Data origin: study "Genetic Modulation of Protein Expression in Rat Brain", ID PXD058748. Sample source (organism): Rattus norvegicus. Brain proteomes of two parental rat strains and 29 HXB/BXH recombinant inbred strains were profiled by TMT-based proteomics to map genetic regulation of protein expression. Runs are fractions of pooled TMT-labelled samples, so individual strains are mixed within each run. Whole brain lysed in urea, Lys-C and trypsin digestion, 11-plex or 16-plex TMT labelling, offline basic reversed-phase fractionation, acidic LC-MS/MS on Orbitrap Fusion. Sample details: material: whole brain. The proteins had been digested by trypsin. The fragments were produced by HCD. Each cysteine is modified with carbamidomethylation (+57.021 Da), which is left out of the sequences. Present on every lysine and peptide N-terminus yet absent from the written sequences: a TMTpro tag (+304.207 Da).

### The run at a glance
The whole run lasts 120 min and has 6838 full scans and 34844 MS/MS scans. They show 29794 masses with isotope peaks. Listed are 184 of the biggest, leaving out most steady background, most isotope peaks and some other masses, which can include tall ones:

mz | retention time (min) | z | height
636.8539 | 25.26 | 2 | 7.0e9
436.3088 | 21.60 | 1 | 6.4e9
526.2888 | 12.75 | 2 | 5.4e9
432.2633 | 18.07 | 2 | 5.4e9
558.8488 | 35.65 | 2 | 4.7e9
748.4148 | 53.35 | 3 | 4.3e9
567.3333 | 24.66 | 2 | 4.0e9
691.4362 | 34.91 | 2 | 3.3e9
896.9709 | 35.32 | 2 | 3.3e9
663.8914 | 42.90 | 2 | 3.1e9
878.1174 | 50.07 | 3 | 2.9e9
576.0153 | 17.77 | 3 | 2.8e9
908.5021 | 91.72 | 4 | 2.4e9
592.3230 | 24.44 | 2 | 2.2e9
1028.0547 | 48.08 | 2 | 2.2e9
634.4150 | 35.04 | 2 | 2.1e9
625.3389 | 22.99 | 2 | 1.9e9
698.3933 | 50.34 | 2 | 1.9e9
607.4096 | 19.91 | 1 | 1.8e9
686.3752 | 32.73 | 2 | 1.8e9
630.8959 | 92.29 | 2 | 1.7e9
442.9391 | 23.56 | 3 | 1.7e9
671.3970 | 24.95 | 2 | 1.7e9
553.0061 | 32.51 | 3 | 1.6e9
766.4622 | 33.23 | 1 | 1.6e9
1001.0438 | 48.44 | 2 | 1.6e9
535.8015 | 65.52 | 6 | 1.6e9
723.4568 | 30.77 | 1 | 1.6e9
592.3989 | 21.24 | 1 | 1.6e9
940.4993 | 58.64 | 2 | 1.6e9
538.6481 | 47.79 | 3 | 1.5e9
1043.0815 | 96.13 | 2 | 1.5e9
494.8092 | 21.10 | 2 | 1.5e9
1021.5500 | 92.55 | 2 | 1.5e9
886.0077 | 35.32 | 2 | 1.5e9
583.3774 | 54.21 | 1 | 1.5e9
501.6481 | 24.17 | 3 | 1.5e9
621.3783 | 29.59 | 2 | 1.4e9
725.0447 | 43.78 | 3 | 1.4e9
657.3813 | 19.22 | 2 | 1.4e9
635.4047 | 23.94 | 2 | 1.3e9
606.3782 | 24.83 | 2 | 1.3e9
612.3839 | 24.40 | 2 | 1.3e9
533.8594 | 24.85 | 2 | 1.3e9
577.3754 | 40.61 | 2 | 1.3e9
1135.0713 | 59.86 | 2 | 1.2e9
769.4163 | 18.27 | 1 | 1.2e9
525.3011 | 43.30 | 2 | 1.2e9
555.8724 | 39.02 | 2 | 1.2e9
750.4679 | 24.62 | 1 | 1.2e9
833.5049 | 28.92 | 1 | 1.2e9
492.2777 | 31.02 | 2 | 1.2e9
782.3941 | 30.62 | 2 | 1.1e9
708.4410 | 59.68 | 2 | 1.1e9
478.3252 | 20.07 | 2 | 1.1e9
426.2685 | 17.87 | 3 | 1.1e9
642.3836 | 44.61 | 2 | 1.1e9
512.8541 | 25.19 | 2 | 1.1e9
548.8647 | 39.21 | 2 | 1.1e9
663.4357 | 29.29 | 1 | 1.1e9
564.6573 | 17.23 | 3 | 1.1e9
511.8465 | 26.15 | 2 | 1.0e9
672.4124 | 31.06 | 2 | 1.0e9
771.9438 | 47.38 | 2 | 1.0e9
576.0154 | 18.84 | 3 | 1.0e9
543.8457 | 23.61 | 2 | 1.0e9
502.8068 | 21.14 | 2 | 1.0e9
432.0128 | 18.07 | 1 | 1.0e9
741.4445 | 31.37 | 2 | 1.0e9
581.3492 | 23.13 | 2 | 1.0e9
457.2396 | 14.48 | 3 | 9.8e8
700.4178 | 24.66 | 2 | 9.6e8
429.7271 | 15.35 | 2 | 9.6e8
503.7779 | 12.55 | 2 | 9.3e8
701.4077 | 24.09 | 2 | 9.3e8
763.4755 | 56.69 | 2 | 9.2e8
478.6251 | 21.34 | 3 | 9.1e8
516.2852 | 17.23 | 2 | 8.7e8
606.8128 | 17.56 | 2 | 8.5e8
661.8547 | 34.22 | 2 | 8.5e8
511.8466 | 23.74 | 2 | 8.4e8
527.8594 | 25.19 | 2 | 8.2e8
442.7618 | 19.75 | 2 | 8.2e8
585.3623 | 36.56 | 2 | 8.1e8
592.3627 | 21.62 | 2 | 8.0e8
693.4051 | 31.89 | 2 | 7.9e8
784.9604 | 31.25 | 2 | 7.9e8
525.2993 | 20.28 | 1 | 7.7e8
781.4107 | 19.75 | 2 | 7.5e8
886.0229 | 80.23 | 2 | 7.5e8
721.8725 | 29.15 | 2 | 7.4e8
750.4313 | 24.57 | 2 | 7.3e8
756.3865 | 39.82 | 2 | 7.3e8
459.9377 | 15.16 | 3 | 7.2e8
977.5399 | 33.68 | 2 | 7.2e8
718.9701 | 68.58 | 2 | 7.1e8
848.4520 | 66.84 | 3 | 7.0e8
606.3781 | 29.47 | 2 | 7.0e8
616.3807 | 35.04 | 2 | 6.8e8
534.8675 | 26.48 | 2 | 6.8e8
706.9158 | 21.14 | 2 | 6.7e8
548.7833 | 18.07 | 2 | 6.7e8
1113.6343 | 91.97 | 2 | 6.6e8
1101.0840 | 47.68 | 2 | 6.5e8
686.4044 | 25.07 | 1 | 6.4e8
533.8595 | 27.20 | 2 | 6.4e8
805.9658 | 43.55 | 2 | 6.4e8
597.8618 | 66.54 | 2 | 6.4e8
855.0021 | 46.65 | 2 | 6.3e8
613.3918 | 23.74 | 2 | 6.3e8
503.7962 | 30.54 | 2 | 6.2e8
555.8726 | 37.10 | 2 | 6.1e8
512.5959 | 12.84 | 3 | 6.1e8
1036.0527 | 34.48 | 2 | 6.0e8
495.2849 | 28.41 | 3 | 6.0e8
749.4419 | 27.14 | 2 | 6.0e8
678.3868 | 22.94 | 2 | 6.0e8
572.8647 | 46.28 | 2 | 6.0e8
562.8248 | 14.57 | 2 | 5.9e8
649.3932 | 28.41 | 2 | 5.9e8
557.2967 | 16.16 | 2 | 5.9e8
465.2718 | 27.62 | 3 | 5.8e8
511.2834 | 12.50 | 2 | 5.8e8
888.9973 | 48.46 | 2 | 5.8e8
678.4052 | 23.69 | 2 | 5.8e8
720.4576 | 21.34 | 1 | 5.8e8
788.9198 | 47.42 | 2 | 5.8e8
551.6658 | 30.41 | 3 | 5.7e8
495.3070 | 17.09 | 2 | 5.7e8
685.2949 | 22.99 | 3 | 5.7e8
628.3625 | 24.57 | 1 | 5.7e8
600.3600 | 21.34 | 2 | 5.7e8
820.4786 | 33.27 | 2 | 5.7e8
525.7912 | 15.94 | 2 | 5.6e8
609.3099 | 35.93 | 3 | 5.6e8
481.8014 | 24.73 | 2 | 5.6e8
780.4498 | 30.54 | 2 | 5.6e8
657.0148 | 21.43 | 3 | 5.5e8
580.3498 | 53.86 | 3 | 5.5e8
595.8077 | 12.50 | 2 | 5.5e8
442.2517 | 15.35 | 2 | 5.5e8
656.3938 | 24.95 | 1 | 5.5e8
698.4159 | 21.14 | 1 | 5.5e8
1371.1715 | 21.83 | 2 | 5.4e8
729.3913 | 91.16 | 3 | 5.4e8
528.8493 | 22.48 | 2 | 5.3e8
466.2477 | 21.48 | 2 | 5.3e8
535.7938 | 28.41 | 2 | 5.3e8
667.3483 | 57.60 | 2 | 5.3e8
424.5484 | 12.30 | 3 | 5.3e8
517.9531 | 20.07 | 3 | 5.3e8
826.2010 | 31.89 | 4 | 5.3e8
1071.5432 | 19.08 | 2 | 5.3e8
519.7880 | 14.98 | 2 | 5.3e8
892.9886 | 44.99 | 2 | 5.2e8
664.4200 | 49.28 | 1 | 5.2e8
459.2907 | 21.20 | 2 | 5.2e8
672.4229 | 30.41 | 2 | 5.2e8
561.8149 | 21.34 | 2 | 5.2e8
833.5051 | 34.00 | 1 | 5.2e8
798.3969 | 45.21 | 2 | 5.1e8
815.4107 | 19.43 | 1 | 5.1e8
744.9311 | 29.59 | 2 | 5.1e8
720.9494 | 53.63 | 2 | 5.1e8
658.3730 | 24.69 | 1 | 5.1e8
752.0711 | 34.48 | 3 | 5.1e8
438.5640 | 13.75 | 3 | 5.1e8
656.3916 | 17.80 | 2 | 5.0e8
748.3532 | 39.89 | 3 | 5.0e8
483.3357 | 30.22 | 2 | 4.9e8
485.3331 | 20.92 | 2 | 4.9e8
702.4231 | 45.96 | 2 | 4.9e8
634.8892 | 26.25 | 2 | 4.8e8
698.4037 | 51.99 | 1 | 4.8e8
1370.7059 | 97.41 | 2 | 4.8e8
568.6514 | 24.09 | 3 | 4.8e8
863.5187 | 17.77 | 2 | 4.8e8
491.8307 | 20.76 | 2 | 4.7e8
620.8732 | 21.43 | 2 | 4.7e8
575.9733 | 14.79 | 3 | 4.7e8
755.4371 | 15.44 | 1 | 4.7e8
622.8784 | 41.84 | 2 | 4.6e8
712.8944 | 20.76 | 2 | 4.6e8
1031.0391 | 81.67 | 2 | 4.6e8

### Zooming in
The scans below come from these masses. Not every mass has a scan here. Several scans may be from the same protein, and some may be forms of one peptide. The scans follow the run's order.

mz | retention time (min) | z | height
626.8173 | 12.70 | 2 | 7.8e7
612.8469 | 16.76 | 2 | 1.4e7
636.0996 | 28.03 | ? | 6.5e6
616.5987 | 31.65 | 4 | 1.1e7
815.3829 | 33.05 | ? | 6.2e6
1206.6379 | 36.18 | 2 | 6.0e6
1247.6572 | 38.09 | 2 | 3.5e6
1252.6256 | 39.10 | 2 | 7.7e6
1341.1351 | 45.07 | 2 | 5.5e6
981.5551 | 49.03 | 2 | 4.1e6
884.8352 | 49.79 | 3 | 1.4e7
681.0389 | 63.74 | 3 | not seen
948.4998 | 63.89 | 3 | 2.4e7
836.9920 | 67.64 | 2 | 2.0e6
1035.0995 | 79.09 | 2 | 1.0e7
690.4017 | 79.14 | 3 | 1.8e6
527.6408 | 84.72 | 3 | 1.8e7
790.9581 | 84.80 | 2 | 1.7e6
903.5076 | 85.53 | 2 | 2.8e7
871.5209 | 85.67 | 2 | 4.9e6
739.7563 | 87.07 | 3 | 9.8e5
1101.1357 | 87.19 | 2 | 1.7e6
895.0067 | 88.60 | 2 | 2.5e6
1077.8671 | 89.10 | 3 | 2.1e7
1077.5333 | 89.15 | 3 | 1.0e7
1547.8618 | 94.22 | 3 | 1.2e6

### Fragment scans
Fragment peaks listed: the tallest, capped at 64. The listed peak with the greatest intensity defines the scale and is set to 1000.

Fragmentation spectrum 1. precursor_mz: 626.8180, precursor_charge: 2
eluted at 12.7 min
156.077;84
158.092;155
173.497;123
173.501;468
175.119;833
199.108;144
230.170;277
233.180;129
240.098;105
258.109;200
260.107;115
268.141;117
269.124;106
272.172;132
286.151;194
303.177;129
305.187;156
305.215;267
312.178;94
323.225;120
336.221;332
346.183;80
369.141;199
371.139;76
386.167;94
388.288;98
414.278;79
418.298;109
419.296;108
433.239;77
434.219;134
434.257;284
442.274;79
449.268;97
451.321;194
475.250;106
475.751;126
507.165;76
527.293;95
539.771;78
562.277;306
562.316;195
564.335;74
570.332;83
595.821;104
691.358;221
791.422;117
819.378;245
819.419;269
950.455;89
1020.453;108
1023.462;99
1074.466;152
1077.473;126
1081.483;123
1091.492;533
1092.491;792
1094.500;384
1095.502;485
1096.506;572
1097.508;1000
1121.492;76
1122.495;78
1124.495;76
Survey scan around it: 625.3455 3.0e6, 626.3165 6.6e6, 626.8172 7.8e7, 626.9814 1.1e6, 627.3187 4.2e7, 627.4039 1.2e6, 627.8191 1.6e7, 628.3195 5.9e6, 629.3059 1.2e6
Proposed sequence: EQEQMQR - almost certain, 99%
Peak identities: 158.092 -> y1-NH3 | 175.119 -> y1 | 286.151 -> y2-NH3 | 303.177 -> y2 | 305.215 -> cleaved tag | 386.167 -> int(QEQ) | 434.219 -> y3 | 434.257 -> b1 | 562.277 -> y4 | 562.316 -> b2 | 691.358 -> b3 | 791.422 -> a4 | 819.378 -> y6 | 819.419 -> b4 | 950.455 -> b5

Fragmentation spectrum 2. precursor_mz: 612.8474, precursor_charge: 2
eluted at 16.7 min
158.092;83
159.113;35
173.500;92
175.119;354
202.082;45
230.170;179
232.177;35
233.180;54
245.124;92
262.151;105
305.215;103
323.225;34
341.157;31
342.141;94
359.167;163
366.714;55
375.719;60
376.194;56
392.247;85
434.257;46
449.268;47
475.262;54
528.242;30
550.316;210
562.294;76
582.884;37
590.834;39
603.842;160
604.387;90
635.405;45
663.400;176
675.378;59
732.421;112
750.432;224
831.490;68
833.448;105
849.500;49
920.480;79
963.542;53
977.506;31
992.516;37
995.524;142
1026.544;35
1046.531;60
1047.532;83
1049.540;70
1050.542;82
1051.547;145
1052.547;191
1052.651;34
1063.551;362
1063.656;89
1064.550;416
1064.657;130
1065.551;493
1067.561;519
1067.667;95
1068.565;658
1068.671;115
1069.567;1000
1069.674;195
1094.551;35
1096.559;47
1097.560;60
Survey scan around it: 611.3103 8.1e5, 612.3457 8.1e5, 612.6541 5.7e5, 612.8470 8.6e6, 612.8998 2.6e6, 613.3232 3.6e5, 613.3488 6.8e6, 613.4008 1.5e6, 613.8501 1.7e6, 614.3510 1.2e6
Proposed sequence: SGTISVNSR - almost certain, 99%
Peak identities: 158.092 -> y1-NH3 | 175.119 -> y1 | 245.124 -> y2-NH3 | 262.151 -> y2 | 305.215 -> cleaved tag | 359.167 -> y3-NH3 | 376.194 -> y3 | 392.247 -> b1 | 449.268 -> b2 | 475.262 -> y4 | 550.316 -> b3 | 562.294 -> y5 | 603.842 -> precursor-H2O++ | 635.405 -> a4 | 663.400 -> b4 | 675.378 -> y6 | 732.421 -> b5-H2O | 750.432 -> b5 | 831.490 -> b6-H2O | 833.448 -> y8 | 849.500 -> b6 | 963.542 -> b7

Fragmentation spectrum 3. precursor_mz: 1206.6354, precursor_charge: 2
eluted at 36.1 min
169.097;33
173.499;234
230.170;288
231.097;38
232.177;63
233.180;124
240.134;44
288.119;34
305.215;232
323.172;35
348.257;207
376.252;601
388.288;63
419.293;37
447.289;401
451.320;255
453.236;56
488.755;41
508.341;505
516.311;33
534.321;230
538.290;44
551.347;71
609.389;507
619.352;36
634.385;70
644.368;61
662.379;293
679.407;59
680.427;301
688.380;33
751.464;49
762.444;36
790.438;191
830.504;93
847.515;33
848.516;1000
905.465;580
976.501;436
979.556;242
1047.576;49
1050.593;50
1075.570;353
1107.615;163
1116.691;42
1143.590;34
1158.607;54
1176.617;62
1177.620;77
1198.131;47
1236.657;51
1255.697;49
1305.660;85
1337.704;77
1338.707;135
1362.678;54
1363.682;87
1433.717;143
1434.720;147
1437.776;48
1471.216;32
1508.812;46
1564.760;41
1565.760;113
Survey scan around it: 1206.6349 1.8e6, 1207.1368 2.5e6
Proposed sequence: AASQQDAVTEGAMPAATGK - almost certain, 99%
Peak identities: 169.097 -> int(PA) | 231.097 -> int(TE) | 240.134 -> int(PAA) | 288.119 -> int(TEG) | 305.215 -> cleaved tag | 348.257 -> a1 | 376.252 -> b1 | 419.293 -> a2 | 447.289 -> b2 | 451.320 -> y1 | 508.341 -> y2 | 516.311 -> b3-H2O | 534.321 -> b3 | 609.389 -> y3 | 634.385 -> a4 | 644.368 -> b4-H2O | 662.379 -> b4 | 680.427 -> y4 | 751.464 -> y5 | 762.444 -> a5 | 790.438 -> b5 | 830.504 -> y6-H2O | 848.516 -> y6 | 905.465 -> b6 | 976.501 -> b7 | 979.556 -> y7 | 1047.576 -> a8 | 1050.593 -> y8 | 1075.570 -> b8 | 1107.615 -> y9 | 1158.607 -> b9-H2O | 1176.617 -> b9 | 1177.620 -> b9 isotope | 1198.131 -> precursor-NH3++ | 1236.657 -> y10 | 1305.660 -> b10 | 1337.704 -> y11 | 1362.678 -> b11 | 1363.682 -> b11 isotope | 1433.717 -> b12 | 1434.720 -> b12 isotope | 1564.760 -> b13

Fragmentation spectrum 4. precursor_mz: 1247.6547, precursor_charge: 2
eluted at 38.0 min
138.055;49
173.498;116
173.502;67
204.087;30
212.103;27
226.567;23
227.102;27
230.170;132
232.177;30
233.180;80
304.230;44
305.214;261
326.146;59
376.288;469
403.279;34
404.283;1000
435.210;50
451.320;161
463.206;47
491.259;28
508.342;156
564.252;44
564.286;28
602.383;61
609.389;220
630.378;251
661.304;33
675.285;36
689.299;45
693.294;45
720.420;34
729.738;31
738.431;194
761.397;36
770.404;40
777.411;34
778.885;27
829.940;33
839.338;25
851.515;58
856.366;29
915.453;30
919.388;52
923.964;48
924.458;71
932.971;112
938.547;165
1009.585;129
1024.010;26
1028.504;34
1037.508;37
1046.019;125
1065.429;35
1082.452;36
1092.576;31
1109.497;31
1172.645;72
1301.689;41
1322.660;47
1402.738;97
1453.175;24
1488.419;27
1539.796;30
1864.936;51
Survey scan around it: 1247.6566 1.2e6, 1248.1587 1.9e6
Proposed sequence: VPEPNNHTEYASIETGK - almost certain, 99%
Peak identities: 212.103 -> int(PN) | 227.102 -> int(PE) | 305.214 -> cleaved tag | 326.146 -> int(PNN) | 376.288 -> a1 | 404.283 -> b1 | 451.320 -> y1 | 463.206 -> int(PNNH) | 508.342 -> y2 | 564.252 -> int(PNNHT) | 602.383 -> a3 | 609.389 -> y3 | 630.378 -> b3 | 689.299 -> int(PEPNNH) | 693.294 -> int(PNNHTE) | 720.420 -> y4-H2O | 738.431 -> y4 | 761.397 -> y11-H2O++ | 770.404 -> y11++ | 778.885 -> b11++ | 851.515 -> y5 | 923.964 -> y14-H2O++ | 924.458 -> y14-NH3++ | 932.971 -> y14++ | 938.547 -> y6 | 1009.585 -> y7 | 1037.508 -> y16-NH3++ | 1046.019 -> y16++ | 1092.576 -> b7 | 1172.645 -> y8 | 1301.689 -> y9 | 1322.660 -> b9 | 1402.738 -> y10 | 1539.796 -> y11 | 1864.936 -> y14

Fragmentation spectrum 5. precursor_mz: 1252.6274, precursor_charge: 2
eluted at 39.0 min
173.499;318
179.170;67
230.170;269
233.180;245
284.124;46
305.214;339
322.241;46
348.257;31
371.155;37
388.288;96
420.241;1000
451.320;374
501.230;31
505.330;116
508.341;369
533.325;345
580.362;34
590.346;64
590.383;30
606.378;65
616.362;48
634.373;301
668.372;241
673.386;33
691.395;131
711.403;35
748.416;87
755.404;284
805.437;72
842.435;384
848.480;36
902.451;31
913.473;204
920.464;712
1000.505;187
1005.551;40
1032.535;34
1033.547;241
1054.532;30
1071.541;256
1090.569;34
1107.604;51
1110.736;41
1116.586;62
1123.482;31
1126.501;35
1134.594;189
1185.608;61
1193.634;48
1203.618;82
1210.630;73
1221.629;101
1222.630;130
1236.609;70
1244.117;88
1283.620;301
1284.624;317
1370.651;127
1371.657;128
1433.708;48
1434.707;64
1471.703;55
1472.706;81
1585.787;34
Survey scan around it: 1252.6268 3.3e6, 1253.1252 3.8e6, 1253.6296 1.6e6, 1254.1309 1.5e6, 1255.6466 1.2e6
Proposed sequence: DLTGGGDLTSPDASASSCGK - almost certain, 99%
Peak identities: 284.124 -> int(PDA) | 305.214 -> cleaved tag | 371.155 -> int(SPDA) | 420.241 -> b1 | 451.320 -> y1 | 505.330 -> a2 | 508.341 -> y2 | 533.325 -> b2 | 606.378 -> a3 | 616.362 -> b3-H2O | 634.373 -> b3 | 668.372 -> y3 | 673.386 -> b4-H2O | 691.395 -> b4 | 748.416 -> b5 | 755.404 -> y4 | 805.437 -> b6 | 842.435 -> y5 | 902.451 -> b7-H2O | 913.473 -> y6 | 920.464 -> b7 | 1000.505 -> y7 | 1005.551 -> a8 | 1033.547 -> b8 | 1071.541 -> y8 | 1116.586 -> b9-H2O | 1134.594 -> b9 | 1193.634 -> a10 | 1203.618 -> b10-H2O | 1221.629 -> b10 | 1222.630 -> b10 isotope | 1244.117 -> precursor-NH3++ | 1283.620 -> y10 | 1284.624 -> y10 isotope | 1370.651 -> y11 | 1371.657 -> y11 isotope | 1433.708 -> b12 | 1434.707 -> b12 isotope | 1471.703 -> y12 | 1472.706 -> y12 isotope

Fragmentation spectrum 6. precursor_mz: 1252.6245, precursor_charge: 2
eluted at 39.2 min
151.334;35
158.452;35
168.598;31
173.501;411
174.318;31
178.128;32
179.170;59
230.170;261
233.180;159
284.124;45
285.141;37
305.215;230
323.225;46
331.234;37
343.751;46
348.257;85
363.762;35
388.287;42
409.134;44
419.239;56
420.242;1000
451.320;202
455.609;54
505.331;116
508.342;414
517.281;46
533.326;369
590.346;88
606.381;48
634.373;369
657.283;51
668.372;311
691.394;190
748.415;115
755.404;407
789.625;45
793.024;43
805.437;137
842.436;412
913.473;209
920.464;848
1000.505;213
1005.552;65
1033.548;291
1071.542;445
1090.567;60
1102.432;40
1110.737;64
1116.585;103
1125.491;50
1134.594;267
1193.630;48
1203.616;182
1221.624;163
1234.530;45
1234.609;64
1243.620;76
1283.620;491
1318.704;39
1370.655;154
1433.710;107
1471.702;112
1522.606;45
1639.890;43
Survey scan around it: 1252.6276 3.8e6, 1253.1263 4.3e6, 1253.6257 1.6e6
Same precursor as scan 5 and at about the same time. Recurring here: scan 5's y4, y5, y6, y7, y8, y10, y11 and y12.
Proposed sequence: DLTGGGDLTSPDASASSCGK - almost certain, 99%
Peak identities: 284.124 -> int(PDA) | 305.215 -> cleaved tag | 420.242 -> b1 | 451.320 -> y1 | 505.331 -> a2 | 508.342 -> y2 | 533.326 -> b2 | 606.381 -> a3 | 634.373 -> b3 | 668.372 -> y3 | 691.394 -> b4 | 748.415 -> b5 | 755.404 -> y4 | 805.437 -> b6 | 842.436 -> y5 | 913.473 -> y6 | 920.464 -> b7 | 1000.505 -> y7 | 1005.552 -> a8 | 1033.548 -> b8 | 1071.542 -> y8 | 1116.585 -> b9-H2O | 1134.594 -> b9 | 1193.630 -> a10 | 1203.616 -> b10-H2O | 1221.624 -> b10 | 1243.620 -> precursor-H2O++ | 1283.620 -> y10 | 1370.655 -> y11 | 1433.710 -> b12 | 1471.702 -> y12

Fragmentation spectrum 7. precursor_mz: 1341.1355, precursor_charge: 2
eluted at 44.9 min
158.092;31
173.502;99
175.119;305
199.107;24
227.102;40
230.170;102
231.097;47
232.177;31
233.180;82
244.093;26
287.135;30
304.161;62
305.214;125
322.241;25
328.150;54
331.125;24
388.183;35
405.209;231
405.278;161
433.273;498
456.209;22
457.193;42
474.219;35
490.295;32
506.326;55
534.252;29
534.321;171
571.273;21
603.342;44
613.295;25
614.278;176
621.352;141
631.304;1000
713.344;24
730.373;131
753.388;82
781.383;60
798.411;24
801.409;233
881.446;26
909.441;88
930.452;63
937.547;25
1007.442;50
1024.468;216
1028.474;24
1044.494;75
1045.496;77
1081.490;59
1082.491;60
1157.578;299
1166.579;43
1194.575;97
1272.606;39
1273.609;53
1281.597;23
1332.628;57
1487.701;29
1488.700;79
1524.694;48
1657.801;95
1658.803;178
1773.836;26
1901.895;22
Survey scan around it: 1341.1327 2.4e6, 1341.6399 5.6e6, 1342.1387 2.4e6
Proposed sequence: QTSCQDGLSQDLNEAVPETER - almost certain, 99%
Peak identities: 158.092 -> y1-NH3 | 175.119 -> y1 | 199.107 -> int(PE-CO) | 227.102 -> int(PE) | 231.097 -> int(ET) | 244.093 -> int(QD) | 287.135 -> y2-NH3 | 304.161 -> y2 | 305.214 -> cleaved tag | 328.150 -> int(PET) | 331.125 -> int(SQD) | 388.183 -> y3-NH3 | 405.209 -> y3 | 405.278 -> a1 | 433.273 -> b1 | 457.193 -> int(PETE) | 506.326 -> a2 | 534.252 -> y4 | 534.321 -> b2 | 603.342 -> b3-H2O | 613.295 -> y5-H2O | 614.278 -> y5-NH3 | 621.352 -> b3 | 631.304 -> y5 | 713.344 -> y6-NH3 | 730.373 -> y6 | 753.388 -> a4 | 781.383 -> b4 | 801.409 -> y7 | 881.446 -> a5 | 909.441 -> b5 | 930.452 -> y8 | 1007.442 -> b6-NH3 | 1024.468 -> b6 | 1044.494 -> y9 | 1045.496 -> y9 isotope | 1081.490 -> b7 | 1082.491 -> b7 isotope | 1157.578 -> y10 | 1166.579 -> a8 | 1194.575 -> b8 | 1272.606 -> y11 | 1273.609 -> y11 isotope | 1281.597 -> b9 | 1332.628 -> precursor-NH3++ | 1487.701 -> y13 | 1524.694 -> b11 | 1657.801 -> y15 | 1658.803 -> y15 isotope

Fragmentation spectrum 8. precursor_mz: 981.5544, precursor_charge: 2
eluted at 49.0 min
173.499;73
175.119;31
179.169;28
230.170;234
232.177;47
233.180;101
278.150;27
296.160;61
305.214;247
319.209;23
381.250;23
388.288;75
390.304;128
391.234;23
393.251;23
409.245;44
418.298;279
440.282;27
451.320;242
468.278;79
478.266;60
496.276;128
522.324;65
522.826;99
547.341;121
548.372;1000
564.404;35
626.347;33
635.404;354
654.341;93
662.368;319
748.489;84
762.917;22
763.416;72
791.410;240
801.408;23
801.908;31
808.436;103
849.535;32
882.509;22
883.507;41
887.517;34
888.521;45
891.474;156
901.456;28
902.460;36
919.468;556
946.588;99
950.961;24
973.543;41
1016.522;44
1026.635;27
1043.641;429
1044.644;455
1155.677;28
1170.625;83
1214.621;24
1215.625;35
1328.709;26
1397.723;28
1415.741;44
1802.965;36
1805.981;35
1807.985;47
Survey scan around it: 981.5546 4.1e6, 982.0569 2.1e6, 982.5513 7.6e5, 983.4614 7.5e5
Proposed sequence: LEDEQPPTLSPK - almost certain, 99%
Peak identities: 278.150 -> int(PPT-H2O) | 296.160 -> int(PPT) | 305.214 -> cleaved tag | 390.304 -> a1 | 409.245 -> int(PPTL) | 418.298 -> b1 | 451.320 -> y1 | 496.276 -> int(PPTLS) | 522.324 -> y7++ | 547.341 -> b2 | 548.372 -> y2 | 635.404 -> y3 | 662.368 -> b3 | 748.489 -> y4 | 763.416 -> a4 | 791.410 -> b4 | 849.535 -> y5 | 891.474 -> a5 | 901.456 -> b5-H2O | 919.468 -> b5 | 946.588 -> y6 | 1016.522 -> b6 | 1043.641 -> y7 | 1044.644 -> y7 isotope | 1214.621 -> b8 | 1215.625 -> b8 isotope | 1397.723 -> b10-NH3

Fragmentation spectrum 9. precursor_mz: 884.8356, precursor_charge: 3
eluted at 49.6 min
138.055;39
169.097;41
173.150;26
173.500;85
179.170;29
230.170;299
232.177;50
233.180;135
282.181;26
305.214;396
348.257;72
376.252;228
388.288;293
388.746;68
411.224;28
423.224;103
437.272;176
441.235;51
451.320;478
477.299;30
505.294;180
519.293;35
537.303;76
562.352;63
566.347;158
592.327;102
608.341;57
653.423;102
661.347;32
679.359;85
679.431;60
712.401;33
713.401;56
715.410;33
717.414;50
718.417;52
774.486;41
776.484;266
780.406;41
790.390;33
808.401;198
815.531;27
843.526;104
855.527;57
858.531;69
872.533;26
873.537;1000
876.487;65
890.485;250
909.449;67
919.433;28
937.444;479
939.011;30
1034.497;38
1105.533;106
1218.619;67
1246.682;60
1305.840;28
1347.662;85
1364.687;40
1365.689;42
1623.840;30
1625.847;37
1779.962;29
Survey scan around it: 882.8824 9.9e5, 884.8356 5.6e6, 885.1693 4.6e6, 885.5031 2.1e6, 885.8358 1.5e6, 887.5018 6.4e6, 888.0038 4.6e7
Proposed sequence: AESSEEPALEKPPLDK - almost certain, 99%
Peak identities: 169.097 -> int(PA) | 282.181 -> int(PAL) | 305.214 -> cleaved tag | 348.257 -> a1 | 376.252 -> b1 | 388.746 -> y4++ | 411.224 -> int(EPAL) | 423.224 -> int(PPLD) | 437.272 -> y5++ | 451.320 -> y1 | 477.299 -> a2 | 505.294 -> b2 | 562.352 -> int(EK) | 566.347 -> y2 | 592.327 -> b3 | 653.423 -> y6++ | 661.347 -> b4-H2O | 679.359 -> b4 | 679.431 -> y3 | 774.486 -> y8++ | 776.484 -> y4 | 780.406 -> a5 | 790.390 -> b5-H2O | 808.401 -> b5 | 843.526 -> int(PALEK) | 855.527 -> y5-H2O | 858.531 -> y10++ | 873.537 -> y5 | 890.485 -> b11++ | 909.449 -> a6 | 919.433 -> b6-H2O | 937.444 -> b6 | 939.011 -> b12++ | 1034.497 -> b7 | 1105.533 -> b8 | 1218.619 -> b9 | 1305.840 -> y6 | 1347.662 -> b10 | 1779.962 -> b11

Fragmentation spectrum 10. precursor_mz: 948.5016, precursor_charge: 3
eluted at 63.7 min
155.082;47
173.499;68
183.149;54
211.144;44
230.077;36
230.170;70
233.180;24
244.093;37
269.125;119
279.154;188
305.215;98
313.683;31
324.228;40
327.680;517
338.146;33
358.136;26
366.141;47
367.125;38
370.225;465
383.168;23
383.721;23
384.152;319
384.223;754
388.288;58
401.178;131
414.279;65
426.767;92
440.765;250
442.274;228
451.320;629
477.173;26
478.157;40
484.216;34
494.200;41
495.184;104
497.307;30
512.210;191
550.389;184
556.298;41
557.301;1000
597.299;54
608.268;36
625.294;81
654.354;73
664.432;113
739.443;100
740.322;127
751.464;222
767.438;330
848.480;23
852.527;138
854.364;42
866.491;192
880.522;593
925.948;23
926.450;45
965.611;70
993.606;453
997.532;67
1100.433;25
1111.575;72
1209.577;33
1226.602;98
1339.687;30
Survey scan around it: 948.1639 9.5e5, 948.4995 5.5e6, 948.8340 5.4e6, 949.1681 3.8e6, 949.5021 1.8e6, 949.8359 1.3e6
Proposed sequence: HDPLLIPGNDQIDNMDSNVK - almost certain, 99%
Peak identities: 155.082 -> int(PG) | 183.149 -> int(PL-CO) | 211.144 -> int(PL) | 230.077 -> int(ND) | 244.093 -> int(DQ) | 269.125 -> int(PGN) | 279.154 -> b2++ | 305.215 -> cleaved tag | 324.228 -> int(PLL) | 327.680 -> b3++ | 358.136 -> int(NDQ) | 384.152 -> int(PGND) | 384.223 -> b4++ | 414.279 -> a1 | 440.765 -> b5++ | 442.274 -> b1 | 451.320 -> y1 | 497.307 -> b6++ | 512.210 -> int(PGNDQ) | 550.389 -> y2 | 557.301 -> b2 | 625.294 -> int(PGNDQI) | 654.354 -> b3 | 664.432 -> y3 | 739.443 -> a4 | 751.464 -> y4 | 767.438 -> b4 | 848.480 -> y5-H2O | 852.527 -> a5 | 866.491 -> y5 | 880.522 -> b5 | 925.948 -> y14++ | 926.450 -> y14++ isotope | 965.611 -> a6 | 993.606 -> b6 | 997.532 -> y6 | 1111.575 -> y7 | 1209.577 -> y8-NH3 | 1226.602 -> y8 | 1339.687 -> y9

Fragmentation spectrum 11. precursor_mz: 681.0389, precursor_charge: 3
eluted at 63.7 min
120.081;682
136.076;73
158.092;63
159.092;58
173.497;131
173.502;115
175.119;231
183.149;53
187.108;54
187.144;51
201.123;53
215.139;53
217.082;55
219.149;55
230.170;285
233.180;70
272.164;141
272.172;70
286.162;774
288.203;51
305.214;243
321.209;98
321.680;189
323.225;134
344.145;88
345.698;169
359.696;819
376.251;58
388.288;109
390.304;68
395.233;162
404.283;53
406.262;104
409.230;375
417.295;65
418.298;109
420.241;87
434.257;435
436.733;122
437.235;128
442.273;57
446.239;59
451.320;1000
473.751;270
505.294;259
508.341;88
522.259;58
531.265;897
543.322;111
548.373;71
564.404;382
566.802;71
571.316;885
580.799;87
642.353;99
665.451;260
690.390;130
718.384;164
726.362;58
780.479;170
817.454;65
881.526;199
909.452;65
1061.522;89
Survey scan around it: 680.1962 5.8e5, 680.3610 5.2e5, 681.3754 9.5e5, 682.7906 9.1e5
Proposed sequence: EHFVEDVTDTLK - almost certain, 99%
Peak identities: 120.081 -> immonium F | 187.144 -> int(TL-CO) | 201.123 -> int(VT) | 215.139 -> int(TL) | 217.082 -> int(TD) | 286.162 -> b2++ | 305.214 -> cleaved tag | 344.145 -> int(VED) | 359.696 -> b3++ | 406.262 -> a1 | 409.230 -> b4++ | 434.257 -> b1 | 451.320 -> y1 | 473.751 -> b5++ | 522.259 -> b6-H2O++ | 531.265 -> b6++ | 543.322 -> a2 | 564.404 -> y2 | 571.316 -> b2 | 580.799 -> b7++ | 665.451 -> y3 | 690.390 -> a3 | 718.384 -> b3 | 780.479 -> y4 | 817.454 -> b4 | 881.526 -> y5 | 1061.522 -> b6

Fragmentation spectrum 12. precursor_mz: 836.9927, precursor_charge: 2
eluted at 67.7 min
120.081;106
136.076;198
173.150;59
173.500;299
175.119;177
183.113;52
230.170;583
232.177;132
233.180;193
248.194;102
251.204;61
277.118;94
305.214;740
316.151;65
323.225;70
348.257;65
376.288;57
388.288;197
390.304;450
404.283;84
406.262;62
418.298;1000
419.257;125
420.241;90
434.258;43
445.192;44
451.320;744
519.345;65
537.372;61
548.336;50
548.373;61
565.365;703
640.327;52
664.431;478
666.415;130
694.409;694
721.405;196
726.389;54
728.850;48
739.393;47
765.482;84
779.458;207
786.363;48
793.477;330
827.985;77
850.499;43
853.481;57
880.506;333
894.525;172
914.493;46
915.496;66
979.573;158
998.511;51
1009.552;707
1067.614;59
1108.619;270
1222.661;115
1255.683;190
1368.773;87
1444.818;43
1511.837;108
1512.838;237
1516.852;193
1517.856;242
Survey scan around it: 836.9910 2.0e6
Proposed sequence: LFEVTDVNK - almost certain, 99%
Peak identities: 120.081 -> immonium F | 277.118 -> int(FE) | 305.214 -> cleaved tag | 316.151 -> int(VTD) | 390.304 -> a1 | 418.298 -> b1 | 445.192 -> int(EVTD) | 451.320 -> y1 | 537.372 -> a2 | 548.336 -> y2-NH3 | 565.365 -> b2 | 664.431 -> y3 | 666.415 -> a3 | 694.409 -> b3 | 765.482 -> a4 | 779.458 -> y4 | 793.477 -> b4 | 827.985 -> precursor-H2O++ | 880.506 -> y5 | 894.525 -> b5 | 979.573 -> y6 | 1009.552 -> b6 | 1108.619 -> b7 | 1222.661 -> b8 | 1255.683 -> y8

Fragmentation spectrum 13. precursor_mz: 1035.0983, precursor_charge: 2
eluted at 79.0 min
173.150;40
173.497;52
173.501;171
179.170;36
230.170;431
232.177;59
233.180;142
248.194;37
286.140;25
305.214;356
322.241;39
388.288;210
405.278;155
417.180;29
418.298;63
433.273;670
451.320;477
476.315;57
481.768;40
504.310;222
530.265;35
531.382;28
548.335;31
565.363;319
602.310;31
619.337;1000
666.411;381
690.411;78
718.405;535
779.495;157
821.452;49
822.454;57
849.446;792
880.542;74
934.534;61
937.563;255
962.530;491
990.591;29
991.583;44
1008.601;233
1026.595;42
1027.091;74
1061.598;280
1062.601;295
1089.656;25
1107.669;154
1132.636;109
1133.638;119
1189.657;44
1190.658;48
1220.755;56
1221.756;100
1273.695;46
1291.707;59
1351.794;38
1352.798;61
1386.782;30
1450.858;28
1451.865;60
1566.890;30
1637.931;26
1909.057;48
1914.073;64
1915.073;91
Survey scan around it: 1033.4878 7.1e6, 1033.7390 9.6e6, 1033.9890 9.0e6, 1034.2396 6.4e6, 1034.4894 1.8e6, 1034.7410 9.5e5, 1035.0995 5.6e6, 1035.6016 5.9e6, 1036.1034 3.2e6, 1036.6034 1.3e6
Proposed sequence: QADVMIVAGTLTNK - almost certain, 99%
Peak identities: 286.140 -> int(ADV) | 305.214 -> cleaved tag | 405.278 -> a1 | 417.180 -> int(ADVM) | 433.273 -> b1 | 451.320 -> y1 | 476.315 -> a2 | 504.310 -> b2 | 548.335 -> y2-NH3 | 565.363 -> y2 | 602.310 -> b3-NH3 | 619.337 -> b3 | 666.411 -> y3 | 690.411 -> a4 | 718.405 -> b4 | 779.495 -> y4 | 821.452 -> a5 | 849.446 -> b5 | 880.542 -> y5 | 934.534 -> a6 | 937.563 -> y6 | 962.530 -> b6 | 990.591 -> y7-H2O | 991.583 -> y7-NH3 | 1008.601 -> y7 | 1026.595 -> precursor-NH3++ | 1027.091 -> precursor-NH3++ isotope | 1061.598 -> b7 | 1062.601 -> b7 isotope | 1089.656 -> y8-H2O | 1107.669 -> y8 | 1132.636 -> b8 | 1133.638 -> b8 isotope | 1189.657 -> b9 | 1190.658 -> b9 isotope | 1220.755 -> y9 | 1351.794 -> y10 | 1352.798 -> y10 isotope | 1450.858 -> y11

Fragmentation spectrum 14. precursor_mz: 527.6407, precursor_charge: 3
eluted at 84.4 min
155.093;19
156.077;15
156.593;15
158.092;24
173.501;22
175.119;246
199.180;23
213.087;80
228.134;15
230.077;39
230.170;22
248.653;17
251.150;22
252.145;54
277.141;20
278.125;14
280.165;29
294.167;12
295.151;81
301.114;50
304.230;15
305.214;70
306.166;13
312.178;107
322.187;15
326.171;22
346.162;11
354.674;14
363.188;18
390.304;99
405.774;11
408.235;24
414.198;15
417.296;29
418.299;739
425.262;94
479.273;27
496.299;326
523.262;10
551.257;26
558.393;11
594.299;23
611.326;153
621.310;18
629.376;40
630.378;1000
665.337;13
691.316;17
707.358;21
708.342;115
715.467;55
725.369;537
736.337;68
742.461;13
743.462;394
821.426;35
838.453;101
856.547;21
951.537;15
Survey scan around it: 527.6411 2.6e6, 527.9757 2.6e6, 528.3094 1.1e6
Proposed sequence: LPDLINDALHR - almost certain, 99%
Peak identities: 156.593 -> y2++ | 158.092 -> y1-NH3 | 175.119 -> y1 | 213.087 -> int(PD) | 228.134 -> int(IN) | 230.077 -> int(ND) | 248.653 -> y4++ | 251.150 -> int(LH) | 294.167 -> y2-H2O | 295.151 -> y2-NH3 | 301.114 -> int(NDA) | 305.214 -> cleaved tag | 306.166 -> y5++ | 312.178 -> y2 | 322.187 -> int(ALH) | 326.171 -> int(PDL) | 354.674 -> y6-NH3++ | 363.188 -> y6++ | 390.304 -> a1 | 408.235 -> y3-NH3 | 414.198 -> int(INDA) | 418.299 -> b1 | 425.262 -> y3 | 479.273 -> y4-NH3 | 496.299 -> y4 | 594.299 -> y5-NH3 | 611.326 -> y5 | 630.378 -> b3 | 707.358 -> y6-H2O | 708.342 -> y6-NH3 | 715.467 -> a4 | 725.369 -> y6 | 743.462 -> b4 | 821.426 -> y7-NH3 | 838.453 -> y7 | 856.547 -> b5 | 951.537 -> y8

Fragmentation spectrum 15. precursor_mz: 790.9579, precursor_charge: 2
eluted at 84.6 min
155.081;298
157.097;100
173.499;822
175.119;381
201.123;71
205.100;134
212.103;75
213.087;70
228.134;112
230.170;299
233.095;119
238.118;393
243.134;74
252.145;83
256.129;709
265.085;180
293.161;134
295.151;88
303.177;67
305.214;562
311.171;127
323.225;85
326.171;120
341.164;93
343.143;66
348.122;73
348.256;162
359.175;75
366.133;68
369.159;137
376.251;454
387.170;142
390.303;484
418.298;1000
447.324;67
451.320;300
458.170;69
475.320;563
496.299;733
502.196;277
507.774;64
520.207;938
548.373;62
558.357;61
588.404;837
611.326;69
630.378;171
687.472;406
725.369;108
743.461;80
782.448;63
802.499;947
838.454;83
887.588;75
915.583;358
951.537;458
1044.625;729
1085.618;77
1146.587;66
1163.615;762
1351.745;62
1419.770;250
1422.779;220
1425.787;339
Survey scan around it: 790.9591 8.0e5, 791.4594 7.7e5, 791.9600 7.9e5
The same neutral mass as scan 14, at another charge and at about the same time. Shared peaks include scan 14's b3, b4, y1, y4, y5, y6, y7 and y8.
Proposed sequence: LPDLINDALHR - almost certain, 99%
Peak identities: 175.119 -> y1 | 295.151 -> y2-NH3 | 305.214 -> cleaved tag | 326.171 -> int(PDL) | 390.303 -> a1 | 418.298 -> b1 | 496.299 -> y4 | 611.326 -> y5 | 630.378 -> b3 | 725.369 -> y6 | 743.461 -> b4 | 782.448 -> precursor-NH3++ | 838.454 -> y7 | 951.537 -> y8 | 1085.618 -> b7 | 1146.587 -> y10-NH3 | 1163.615 -> y10

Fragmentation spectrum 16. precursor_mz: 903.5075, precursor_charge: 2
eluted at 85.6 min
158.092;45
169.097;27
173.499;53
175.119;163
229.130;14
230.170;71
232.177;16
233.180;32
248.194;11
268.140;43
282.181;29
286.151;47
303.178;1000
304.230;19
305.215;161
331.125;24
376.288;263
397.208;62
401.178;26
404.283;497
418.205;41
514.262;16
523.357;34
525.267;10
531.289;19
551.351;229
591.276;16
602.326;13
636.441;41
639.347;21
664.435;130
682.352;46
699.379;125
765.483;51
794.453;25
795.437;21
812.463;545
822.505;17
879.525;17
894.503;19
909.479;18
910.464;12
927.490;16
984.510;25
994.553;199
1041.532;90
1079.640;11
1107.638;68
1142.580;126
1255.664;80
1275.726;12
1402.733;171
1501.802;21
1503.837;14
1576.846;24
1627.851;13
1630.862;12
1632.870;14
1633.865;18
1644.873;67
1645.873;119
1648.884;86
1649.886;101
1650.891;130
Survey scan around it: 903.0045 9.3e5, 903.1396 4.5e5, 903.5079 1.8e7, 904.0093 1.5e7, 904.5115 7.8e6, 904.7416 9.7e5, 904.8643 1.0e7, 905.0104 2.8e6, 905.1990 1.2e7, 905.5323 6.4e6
Proposed sequence: VFLTGGDLPALDGAR - almost certain, 99%
Peak identities: 158.092 -> y1-NH3 | 169.097 -> int(PA) | 175.119 -> y1 | 229.130 -> y2-NH3 | 282.181 -> int(LPA) | 286.151 -> y3-NH3 | 303.178 -> y3 | 305.215 -> cleaved tag | 331.125 -> int(TGGD) | 376.288 -> a1 | 397.208 -> int(DLPA) | 401.178 -> y4-NH3 | 404.283 -> b1 | 418.205 -> y4 | 514.262 -> y5-NH3 | 523.357 -> a2 | 525.267 -> int(PALDGA) | 531.289 -> y5 | 551.351 -> b2 | 602.326 -> y6 | 636.441 -> a3 | 664.435 -> b3 | 682.352 -> y7-NH3 | 699.379 -> y7 | 765.483 -> b4 | 794.453 -> y8-H2O | 795.437 -> y8-NH3 | 812.463 -> y8 | 822.505 -> b5 | 879.525 -> b6 | 894.503 -> precursor-H2O++ | 909.479 -> y9-H2O | 910.464 -> y9-NH3 | 927.490 -> y9 | 984.510 -> y10 | 994.553 -> b7 | 1041.532 -> y11 | 1079.640 -> a8 | 1107.638 -> b8 | 1142.580 -> y12 | 1255.664 -> y13 | 1275.726 -> b10 | 1402.733 -> y14 | 1503.837 -> b12

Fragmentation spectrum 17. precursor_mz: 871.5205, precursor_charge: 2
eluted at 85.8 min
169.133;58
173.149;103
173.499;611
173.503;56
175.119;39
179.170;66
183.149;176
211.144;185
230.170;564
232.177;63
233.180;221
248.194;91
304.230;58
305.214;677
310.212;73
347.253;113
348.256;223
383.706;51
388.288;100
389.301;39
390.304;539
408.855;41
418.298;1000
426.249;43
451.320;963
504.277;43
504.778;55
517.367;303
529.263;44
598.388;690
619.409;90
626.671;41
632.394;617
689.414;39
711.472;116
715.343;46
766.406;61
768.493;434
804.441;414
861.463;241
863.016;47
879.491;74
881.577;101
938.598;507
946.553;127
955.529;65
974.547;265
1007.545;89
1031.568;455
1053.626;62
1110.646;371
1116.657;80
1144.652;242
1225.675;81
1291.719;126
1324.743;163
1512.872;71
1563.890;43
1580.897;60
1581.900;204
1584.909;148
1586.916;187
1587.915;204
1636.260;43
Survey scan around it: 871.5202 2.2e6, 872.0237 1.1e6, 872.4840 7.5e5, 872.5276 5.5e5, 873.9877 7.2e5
Proposed sequence: IVDGDGLGIFK - almost certain, 99%
Peak identities: 305.214 -> cleaved tag | 390.304 -> a1 | 418.298 -> b1 | 451.320 -> y1 | 517.367 -> b2 | 598.388 -> y2 | 632.394 -> b3 | 689.414 -> b4 | 711.472 -> y3 | 768.493 -> y4 | 804.441 -> b5 | 861.463 -> b6 | 881.577 -> y5 | 938.598 -> y6 | 946.553 -> a7 | 974.547 -> b7 | 1031.568 -> b8 | 1053.626 -> y7 | 1110.646 -> y8 | 1116.657 -> a9 | 1144.652 -> b9 | 1225.675 -> y9 | 1291.719 -> b10 | 1324.743 -> y10

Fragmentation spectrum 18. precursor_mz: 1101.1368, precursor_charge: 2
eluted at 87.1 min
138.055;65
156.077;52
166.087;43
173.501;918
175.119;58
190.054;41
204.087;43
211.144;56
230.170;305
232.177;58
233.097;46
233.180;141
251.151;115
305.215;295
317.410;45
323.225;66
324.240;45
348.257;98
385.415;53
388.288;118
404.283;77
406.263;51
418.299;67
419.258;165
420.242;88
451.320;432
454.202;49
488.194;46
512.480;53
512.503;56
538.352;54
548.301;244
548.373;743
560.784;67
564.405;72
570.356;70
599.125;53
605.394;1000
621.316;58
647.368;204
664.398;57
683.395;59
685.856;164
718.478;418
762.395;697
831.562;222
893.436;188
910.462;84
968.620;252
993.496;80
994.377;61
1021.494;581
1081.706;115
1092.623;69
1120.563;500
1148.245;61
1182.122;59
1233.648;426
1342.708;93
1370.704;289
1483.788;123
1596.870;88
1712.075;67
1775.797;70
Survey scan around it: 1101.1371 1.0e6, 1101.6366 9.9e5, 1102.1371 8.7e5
Proposed sequence: NEVDMQVLHLLGPK - almost certain, 99%
Peak identities: 251.151 -> int(LH) | 305.215 -> cleaved tag | 419.258 -> b1 | 451.320 -> y1 | 548.301 -> b2 | 548.373 -> y2 | 605.394 -> y3 | 647.368 -> b3 | 685.856 -> b9++ | 718.478 -> y4 | 762.395 -> b4 | 831.562 -> y5 | 893.436 -> b5 | 968.620 -> y6 | 993.496 -> a6 | 1021.494 -> b6 | 1081.706 -> y7 | 1092.623 -> precursor-NH3++ | 1120.563 -> b7 | 1233.648 -> b8 | 1342.708 -> a9 | 1370.704 -> b9 | 1483.788 -> b10 | 1596.870 -> b11

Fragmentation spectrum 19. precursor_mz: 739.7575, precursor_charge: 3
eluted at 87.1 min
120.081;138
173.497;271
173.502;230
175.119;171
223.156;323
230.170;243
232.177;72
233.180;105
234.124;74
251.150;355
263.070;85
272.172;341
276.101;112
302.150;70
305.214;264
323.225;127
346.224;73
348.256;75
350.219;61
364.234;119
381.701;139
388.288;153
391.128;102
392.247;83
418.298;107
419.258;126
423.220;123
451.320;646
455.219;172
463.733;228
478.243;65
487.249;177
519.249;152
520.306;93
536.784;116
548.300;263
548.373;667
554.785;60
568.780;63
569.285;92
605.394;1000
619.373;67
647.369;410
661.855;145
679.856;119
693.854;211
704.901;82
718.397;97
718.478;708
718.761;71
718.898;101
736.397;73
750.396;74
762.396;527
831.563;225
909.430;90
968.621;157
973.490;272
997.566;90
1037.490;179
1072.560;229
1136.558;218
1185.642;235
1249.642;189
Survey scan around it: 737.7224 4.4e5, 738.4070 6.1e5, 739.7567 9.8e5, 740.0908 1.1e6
Relative to scan 18, the neutral mass is about 15.99 Da heavier. Shared peaks include that scan's b3, b4, y1, y2, y3, y4, y5 and y6. Moved by the same mass, divided by the ion's charge: scan 18's b5 to 909.430, b6 to 1037.490, b7 to 1136.558, b8 to 1249.642, b9++ to 693.854.
Proposed sequence: NEVDM(+15.99)QVLHLLGPK - almost certain, 99%
Peak identities: 223.156 -> int(LH-CO) | 251.150 -> int(LH) | 263.070 -> int(DM(+15.99)) | 276.101 -> int(M(+15.99)Q) | 305.214 -> cleaved tag | 350.219 -> int(VLH) | 364.234 -> int(LHL) | 391.128 -> int(DM(+15.99)Q) | 419.258 -> b1 | 451.320 -> y1 | 520.306 -> a2 | 548.300 -> b2 | 548.373 -> y2 | 605.394 -> y3 | 619.373 -> a3 | 647.369 -> b3 | 693.854 -> b9++ | 718.478 -> y4 | 750.396 -> b10++ | 762.396 -> b4 | 831.563 -> y5 | 909.430 -> b5 | 968.621 -> y6 | 973.490 -> b6-CH4SO | 1037.490 -> b6 | 1072.560 -> b7-CH4SO | 1136.558 -> b7 | 1185.642 -> b8-CH4SO | 1249.642 -> b8

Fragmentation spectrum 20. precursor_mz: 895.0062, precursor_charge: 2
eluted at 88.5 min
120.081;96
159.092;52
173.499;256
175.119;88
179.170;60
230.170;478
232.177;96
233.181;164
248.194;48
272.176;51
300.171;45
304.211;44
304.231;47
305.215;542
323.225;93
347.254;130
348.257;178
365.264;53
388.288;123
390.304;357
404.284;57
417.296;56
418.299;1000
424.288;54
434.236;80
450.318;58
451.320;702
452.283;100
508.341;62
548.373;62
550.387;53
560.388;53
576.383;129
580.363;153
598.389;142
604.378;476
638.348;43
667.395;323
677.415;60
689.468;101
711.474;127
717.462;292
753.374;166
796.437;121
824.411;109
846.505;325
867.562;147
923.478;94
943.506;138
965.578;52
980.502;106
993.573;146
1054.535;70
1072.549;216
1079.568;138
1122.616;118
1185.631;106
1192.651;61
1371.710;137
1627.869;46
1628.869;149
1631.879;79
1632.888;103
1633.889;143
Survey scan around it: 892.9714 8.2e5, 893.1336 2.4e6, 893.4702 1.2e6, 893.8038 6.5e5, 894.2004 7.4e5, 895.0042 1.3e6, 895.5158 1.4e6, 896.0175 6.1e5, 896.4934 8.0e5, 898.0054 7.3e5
Proposed sequence: LWIEFESEK - almost certain, 99%
Peak identities: 120.081 -> immonium F | 159.092 -> immonium W | 272.176 -> int(WI-CO) | 300.171 -> int(WI) | 305.215 -> cleaved tag | 390.304 -> a1 | 418.299 -> b1 | 451.320 -> y1 | 576.383 -> a2 | 580.363 -> y2 | 604.378 -> b2 | 667.395 -> y3 | 689.468 -> a3 | 717.462 -> b3 | 796.437 -> y4 | 846.505 -> b4 | 943.506 -> y5 | 965.578 -> a5 | 993.573 -> b5 | 1054.535 -> y6-H2O | 1072.549 -> y6 | 1122.616 -> b6 | 1185.631 -> y7 | 1371.710 -> y8

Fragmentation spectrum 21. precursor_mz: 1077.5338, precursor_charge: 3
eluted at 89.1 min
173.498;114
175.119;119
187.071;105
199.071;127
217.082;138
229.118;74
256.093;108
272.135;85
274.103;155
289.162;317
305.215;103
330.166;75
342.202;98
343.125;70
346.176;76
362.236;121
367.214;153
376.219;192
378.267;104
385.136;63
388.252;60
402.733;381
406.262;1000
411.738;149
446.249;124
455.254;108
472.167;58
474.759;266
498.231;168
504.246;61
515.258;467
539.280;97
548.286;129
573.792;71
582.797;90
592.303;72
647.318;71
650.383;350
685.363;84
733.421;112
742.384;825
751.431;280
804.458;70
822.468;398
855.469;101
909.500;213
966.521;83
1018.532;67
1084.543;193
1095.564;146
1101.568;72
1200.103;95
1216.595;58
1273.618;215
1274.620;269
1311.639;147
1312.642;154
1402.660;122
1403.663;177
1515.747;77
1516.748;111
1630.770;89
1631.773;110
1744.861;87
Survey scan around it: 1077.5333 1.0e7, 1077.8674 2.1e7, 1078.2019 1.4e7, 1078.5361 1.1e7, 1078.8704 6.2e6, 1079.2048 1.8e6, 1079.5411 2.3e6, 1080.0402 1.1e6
Proposed sequence: TPFTASGQSEILDLEGDM(+15.99)YLGGLPENR - almost certain, 99%
Peak identities: 175.119 -> y1 | 187.071 -> int(EG) | 199.071 -> int(SE-H2O) | 217.082 -> int(SE) | 229.118 -> int(LD) | 272.135 -> y2-NH3 | 289.162 -> y2 | 305.215 -> cleaved tag | 330.166 -> int(SEI) | 342.202 -> int(ILD) | 346.176 -> int(PFT) | 378.267 -> a1 | 406.262 -> b1 | 498.231 -> y4-NH3 | 504.246 -> int(PFTAS) | 515.258 -> y4 | 650.383 -> b3 | 685.363 -> y6 | 733.421 -> b4-H2O | 742.384 -> y7 | 751.431 -> b4 | 804.458 -> b5-H2O | 822.468 -> b5 | 855.469 -> y8 | 909.500 -> b6 | 966.521 -> b7 | 1018.532 -> y9 | 1101.568 -> y10-CH4SO | 1216.595 -> y11-CH4SO | 1273.618 -> y12-CH4SO | 1274.620 -> y12-CH4SO isotope | 1402.660 -> y13-CH4SO | 1403.663 -> y13-CH4SO isotope | 1515.747 -> y14-CH4SO | 1516.748 -> y14-CH4SO isotope | 1630.770 -> y15-CH4SO | 1631.773 -> y15-CH4SO isotope

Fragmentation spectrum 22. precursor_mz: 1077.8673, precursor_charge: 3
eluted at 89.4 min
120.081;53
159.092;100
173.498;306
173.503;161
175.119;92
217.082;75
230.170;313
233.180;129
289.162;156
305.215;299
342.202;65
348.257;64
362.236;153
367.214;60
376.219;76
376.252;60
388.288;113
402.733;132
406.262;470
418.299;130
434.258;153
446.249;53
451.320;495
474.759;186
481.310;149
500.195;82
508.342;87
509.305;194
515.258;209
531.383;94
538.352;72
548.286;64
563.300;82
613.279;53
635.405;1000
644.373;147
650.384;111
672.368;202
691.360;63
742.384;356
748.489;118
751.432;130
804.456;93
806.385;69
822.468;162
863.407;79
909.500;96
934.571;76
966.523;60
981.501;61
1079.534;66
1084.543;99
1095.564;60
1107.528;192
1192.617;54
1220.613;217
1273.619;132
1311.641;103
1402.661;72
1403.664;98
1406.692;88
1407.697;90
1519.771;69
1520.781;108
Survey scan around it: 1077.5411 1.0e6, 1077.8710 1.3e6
Proposed sequence: TPFTASGESEILDLEGDM(+15.99)YLGGLPENR - highly likely, 90%
Peak identities: 120.081 -> immonium F | 175.119 -> y1 | 289.162 -> y2 | 305.215 -> cleaved tag | 342.202 -> int(ILD) | 406.262 -> b1 | 515.258 -> y4 | 650.384 -> b3 | 742.384 -> y7 | 751.432 -> b4 | 804.456 -> b5-H2O | 822.468 -> b5 | 909.500 -> b6 | 966.523 -> b7 | 1095.564 -> b8 | 1273.619 -> y12-CH4SO | 1311.641 -> b10 | 1402.661 -> y13-CH4SO | 1403.664 -> y13-CH4SO isotope

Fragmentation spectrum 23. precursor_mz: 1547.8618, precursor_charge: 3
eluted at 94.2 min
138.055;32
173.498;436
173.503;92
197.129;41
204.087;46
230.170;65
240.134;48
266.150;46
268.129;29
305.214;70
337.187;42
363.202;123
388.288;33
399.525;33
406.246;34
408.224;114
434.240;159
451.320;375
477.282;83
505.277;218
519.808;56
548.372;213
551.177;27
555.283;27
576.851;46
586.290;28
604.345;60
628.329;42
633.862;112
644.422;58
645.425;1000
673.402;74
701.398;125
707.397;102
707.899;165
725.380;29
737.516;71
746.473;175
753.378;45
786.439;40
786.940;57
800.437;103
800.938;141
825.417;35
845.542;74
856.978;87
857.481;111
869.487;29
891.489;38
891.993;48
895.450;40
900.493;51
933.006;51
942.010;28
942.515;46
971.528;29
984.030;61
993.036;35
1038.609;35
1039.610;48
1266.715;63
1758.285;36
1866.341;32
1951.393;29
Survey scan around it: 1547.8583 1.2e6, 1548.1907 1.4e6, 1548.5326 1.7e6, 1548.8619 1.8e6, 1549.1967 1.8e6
Proposed sequence: KGEDLDFWLSTTPPPAAAPVPAPSTEGLAASIVTPPK - highly likely, 90%
Peak identities: 197.129 -> int(PV) | 240.134 -> int(PAA) | 266.150 -> int(PPA) | 305.214 -> cleaved tag | 337.187 -> int(PPAA) | 363.202 -> int(PPPA) | 408.224 -> int(PPAAA) | 434.240 -> int(PPPAA) | 451.320 -> y1 | 505.277 -> int(PPPAAA) | 519.808 -> b4++ | 548.372 -> y2 | 633.862 -> b6++ | 645.425 -> y3 | 707.397 -> b7++ | 707.899 -> b7++ isotope | 737.516 -> b1 | 746.473 -> y4 | 800.437 -> b8++ | 800.938 -> b8++ isotope | 845.542 -> y5 | 856.978 -> b9++ | 857.481 -> b9++ isotope | 891.489 -> b10-H2O++ | 891.993 -> b10-H2O++ isotope | 900.493 -> b10++ | 942.010 -> b11-H2O++ | 942.515 -> b11-H2O++ isotope | 993.036 -> b12-NH3++ | 1038.609 -> b4 | 1266.715 -> b6

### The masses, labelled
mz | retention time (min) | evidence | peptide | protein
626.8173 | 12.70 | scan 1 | EQEQMQR | Ppp1r9a
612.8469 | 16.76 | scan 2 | SGTISVNSR | Nrxn3
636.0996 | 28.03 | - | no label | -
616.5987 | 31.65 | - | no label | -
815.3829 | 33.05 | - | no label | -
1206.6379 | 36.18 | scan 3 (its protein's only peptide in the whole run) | AASQQDAVTEGAMPAATGK | Mybbp1a (rests on one peptide)
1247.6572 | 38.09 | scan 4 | VPEPNNHTEYASIETGK | Sirpa
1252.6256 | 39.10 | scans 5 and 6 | DLTGGGDLTSPDASASSCGK | Ppp1r9a
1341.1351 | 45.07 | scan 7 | QTSCQDGLSQDLNEAVPETER | Ppp1r9a
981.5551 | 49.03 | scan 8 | LEDEQPPTLSPK | Kcnma1
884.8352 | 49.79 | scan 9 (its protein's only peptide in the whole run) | AESSEEPALEKPPLDK | Tor1aip2 (rests on one peptide)
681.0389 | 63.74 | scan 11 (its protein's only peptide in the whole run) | EHFVEDVTDTLK | Arap3 (rests on one peptide)
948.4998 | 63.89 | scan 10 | HDPLLIPGNDQIDNMDSNVK | Kcnma1
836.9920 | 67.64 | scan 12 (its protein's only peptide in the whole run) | LFEVTDVNK | Iqsec3 (rests on one peptide)
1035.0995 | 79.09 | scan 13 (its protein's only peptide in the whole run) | QADVMIVAGTLTNK | Ndufs7 (rests on one peptide)
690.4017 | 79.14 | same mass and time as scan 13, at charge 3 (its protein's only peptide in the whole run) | QADVMIVAGTLTNK | Ndufs7 (rests on one peptide)
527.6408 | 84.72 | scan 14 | LPDLINDALHR | Nrxn3
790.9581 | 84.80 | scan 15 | LPDLINDALHR | Nrxn3
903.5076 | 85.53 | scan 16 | VFLTGGDLPALDGAR | Gabbr1
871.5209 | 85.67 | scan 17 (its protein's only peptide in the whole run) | IVDGDGLGIFK | Cdh7 (rests on one peptide)
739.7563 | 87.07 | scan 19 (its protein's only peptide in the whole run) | NEVDM(+15.99)QVLHLLGPK | Qars1 (rests on one peptide)
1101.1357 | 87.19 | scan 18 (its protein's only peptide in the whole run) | NEVDMQVLHLLGPK | Qars1 (rests on one peptide)
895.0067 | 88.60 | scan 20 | LWIEFESEK | a variant or close relative of Nedd4
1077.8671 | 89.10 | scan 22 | TPFTASGESEILDLEGDM(+15.99)YLGGLPENR | Nrxn3 (or a close relative)
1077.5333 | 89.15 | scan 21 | TPFTASGQSEILDLEGDM(+15.99)YLGGLPENR | Nrxn3
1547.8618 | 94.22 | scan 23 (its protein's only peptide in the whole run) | KGEDLDFWLSTTPPPAAAPVPAPSTEGLAASIVTPPK | Ap3d1 (rests on one peptide)

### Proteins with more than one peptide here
- Scans 1, 5, 6 and 7: 3 peptides of Neurabin-1 (Ppp1r9a, O35867). These scans cover residues 363-382, 858-878 and 1074-1080 of its 1095 residues.
- Scans 2, 14, 15, 21 and 22: 4 peptides of Neurexin-3 (Nrxn3, Q07310). These scans cover residues 557-565, 567-593 and 1032-1042 of its 1578 residues. 1 of the peptides could also come from a close relative.
- Scans 8 and 10: 2 peptides of Calcium-activated potassium channel subunit alpha-1 (Kcnma1, Q62976). These scans cover residues 703-714 and 735-754 of its 1209 residues.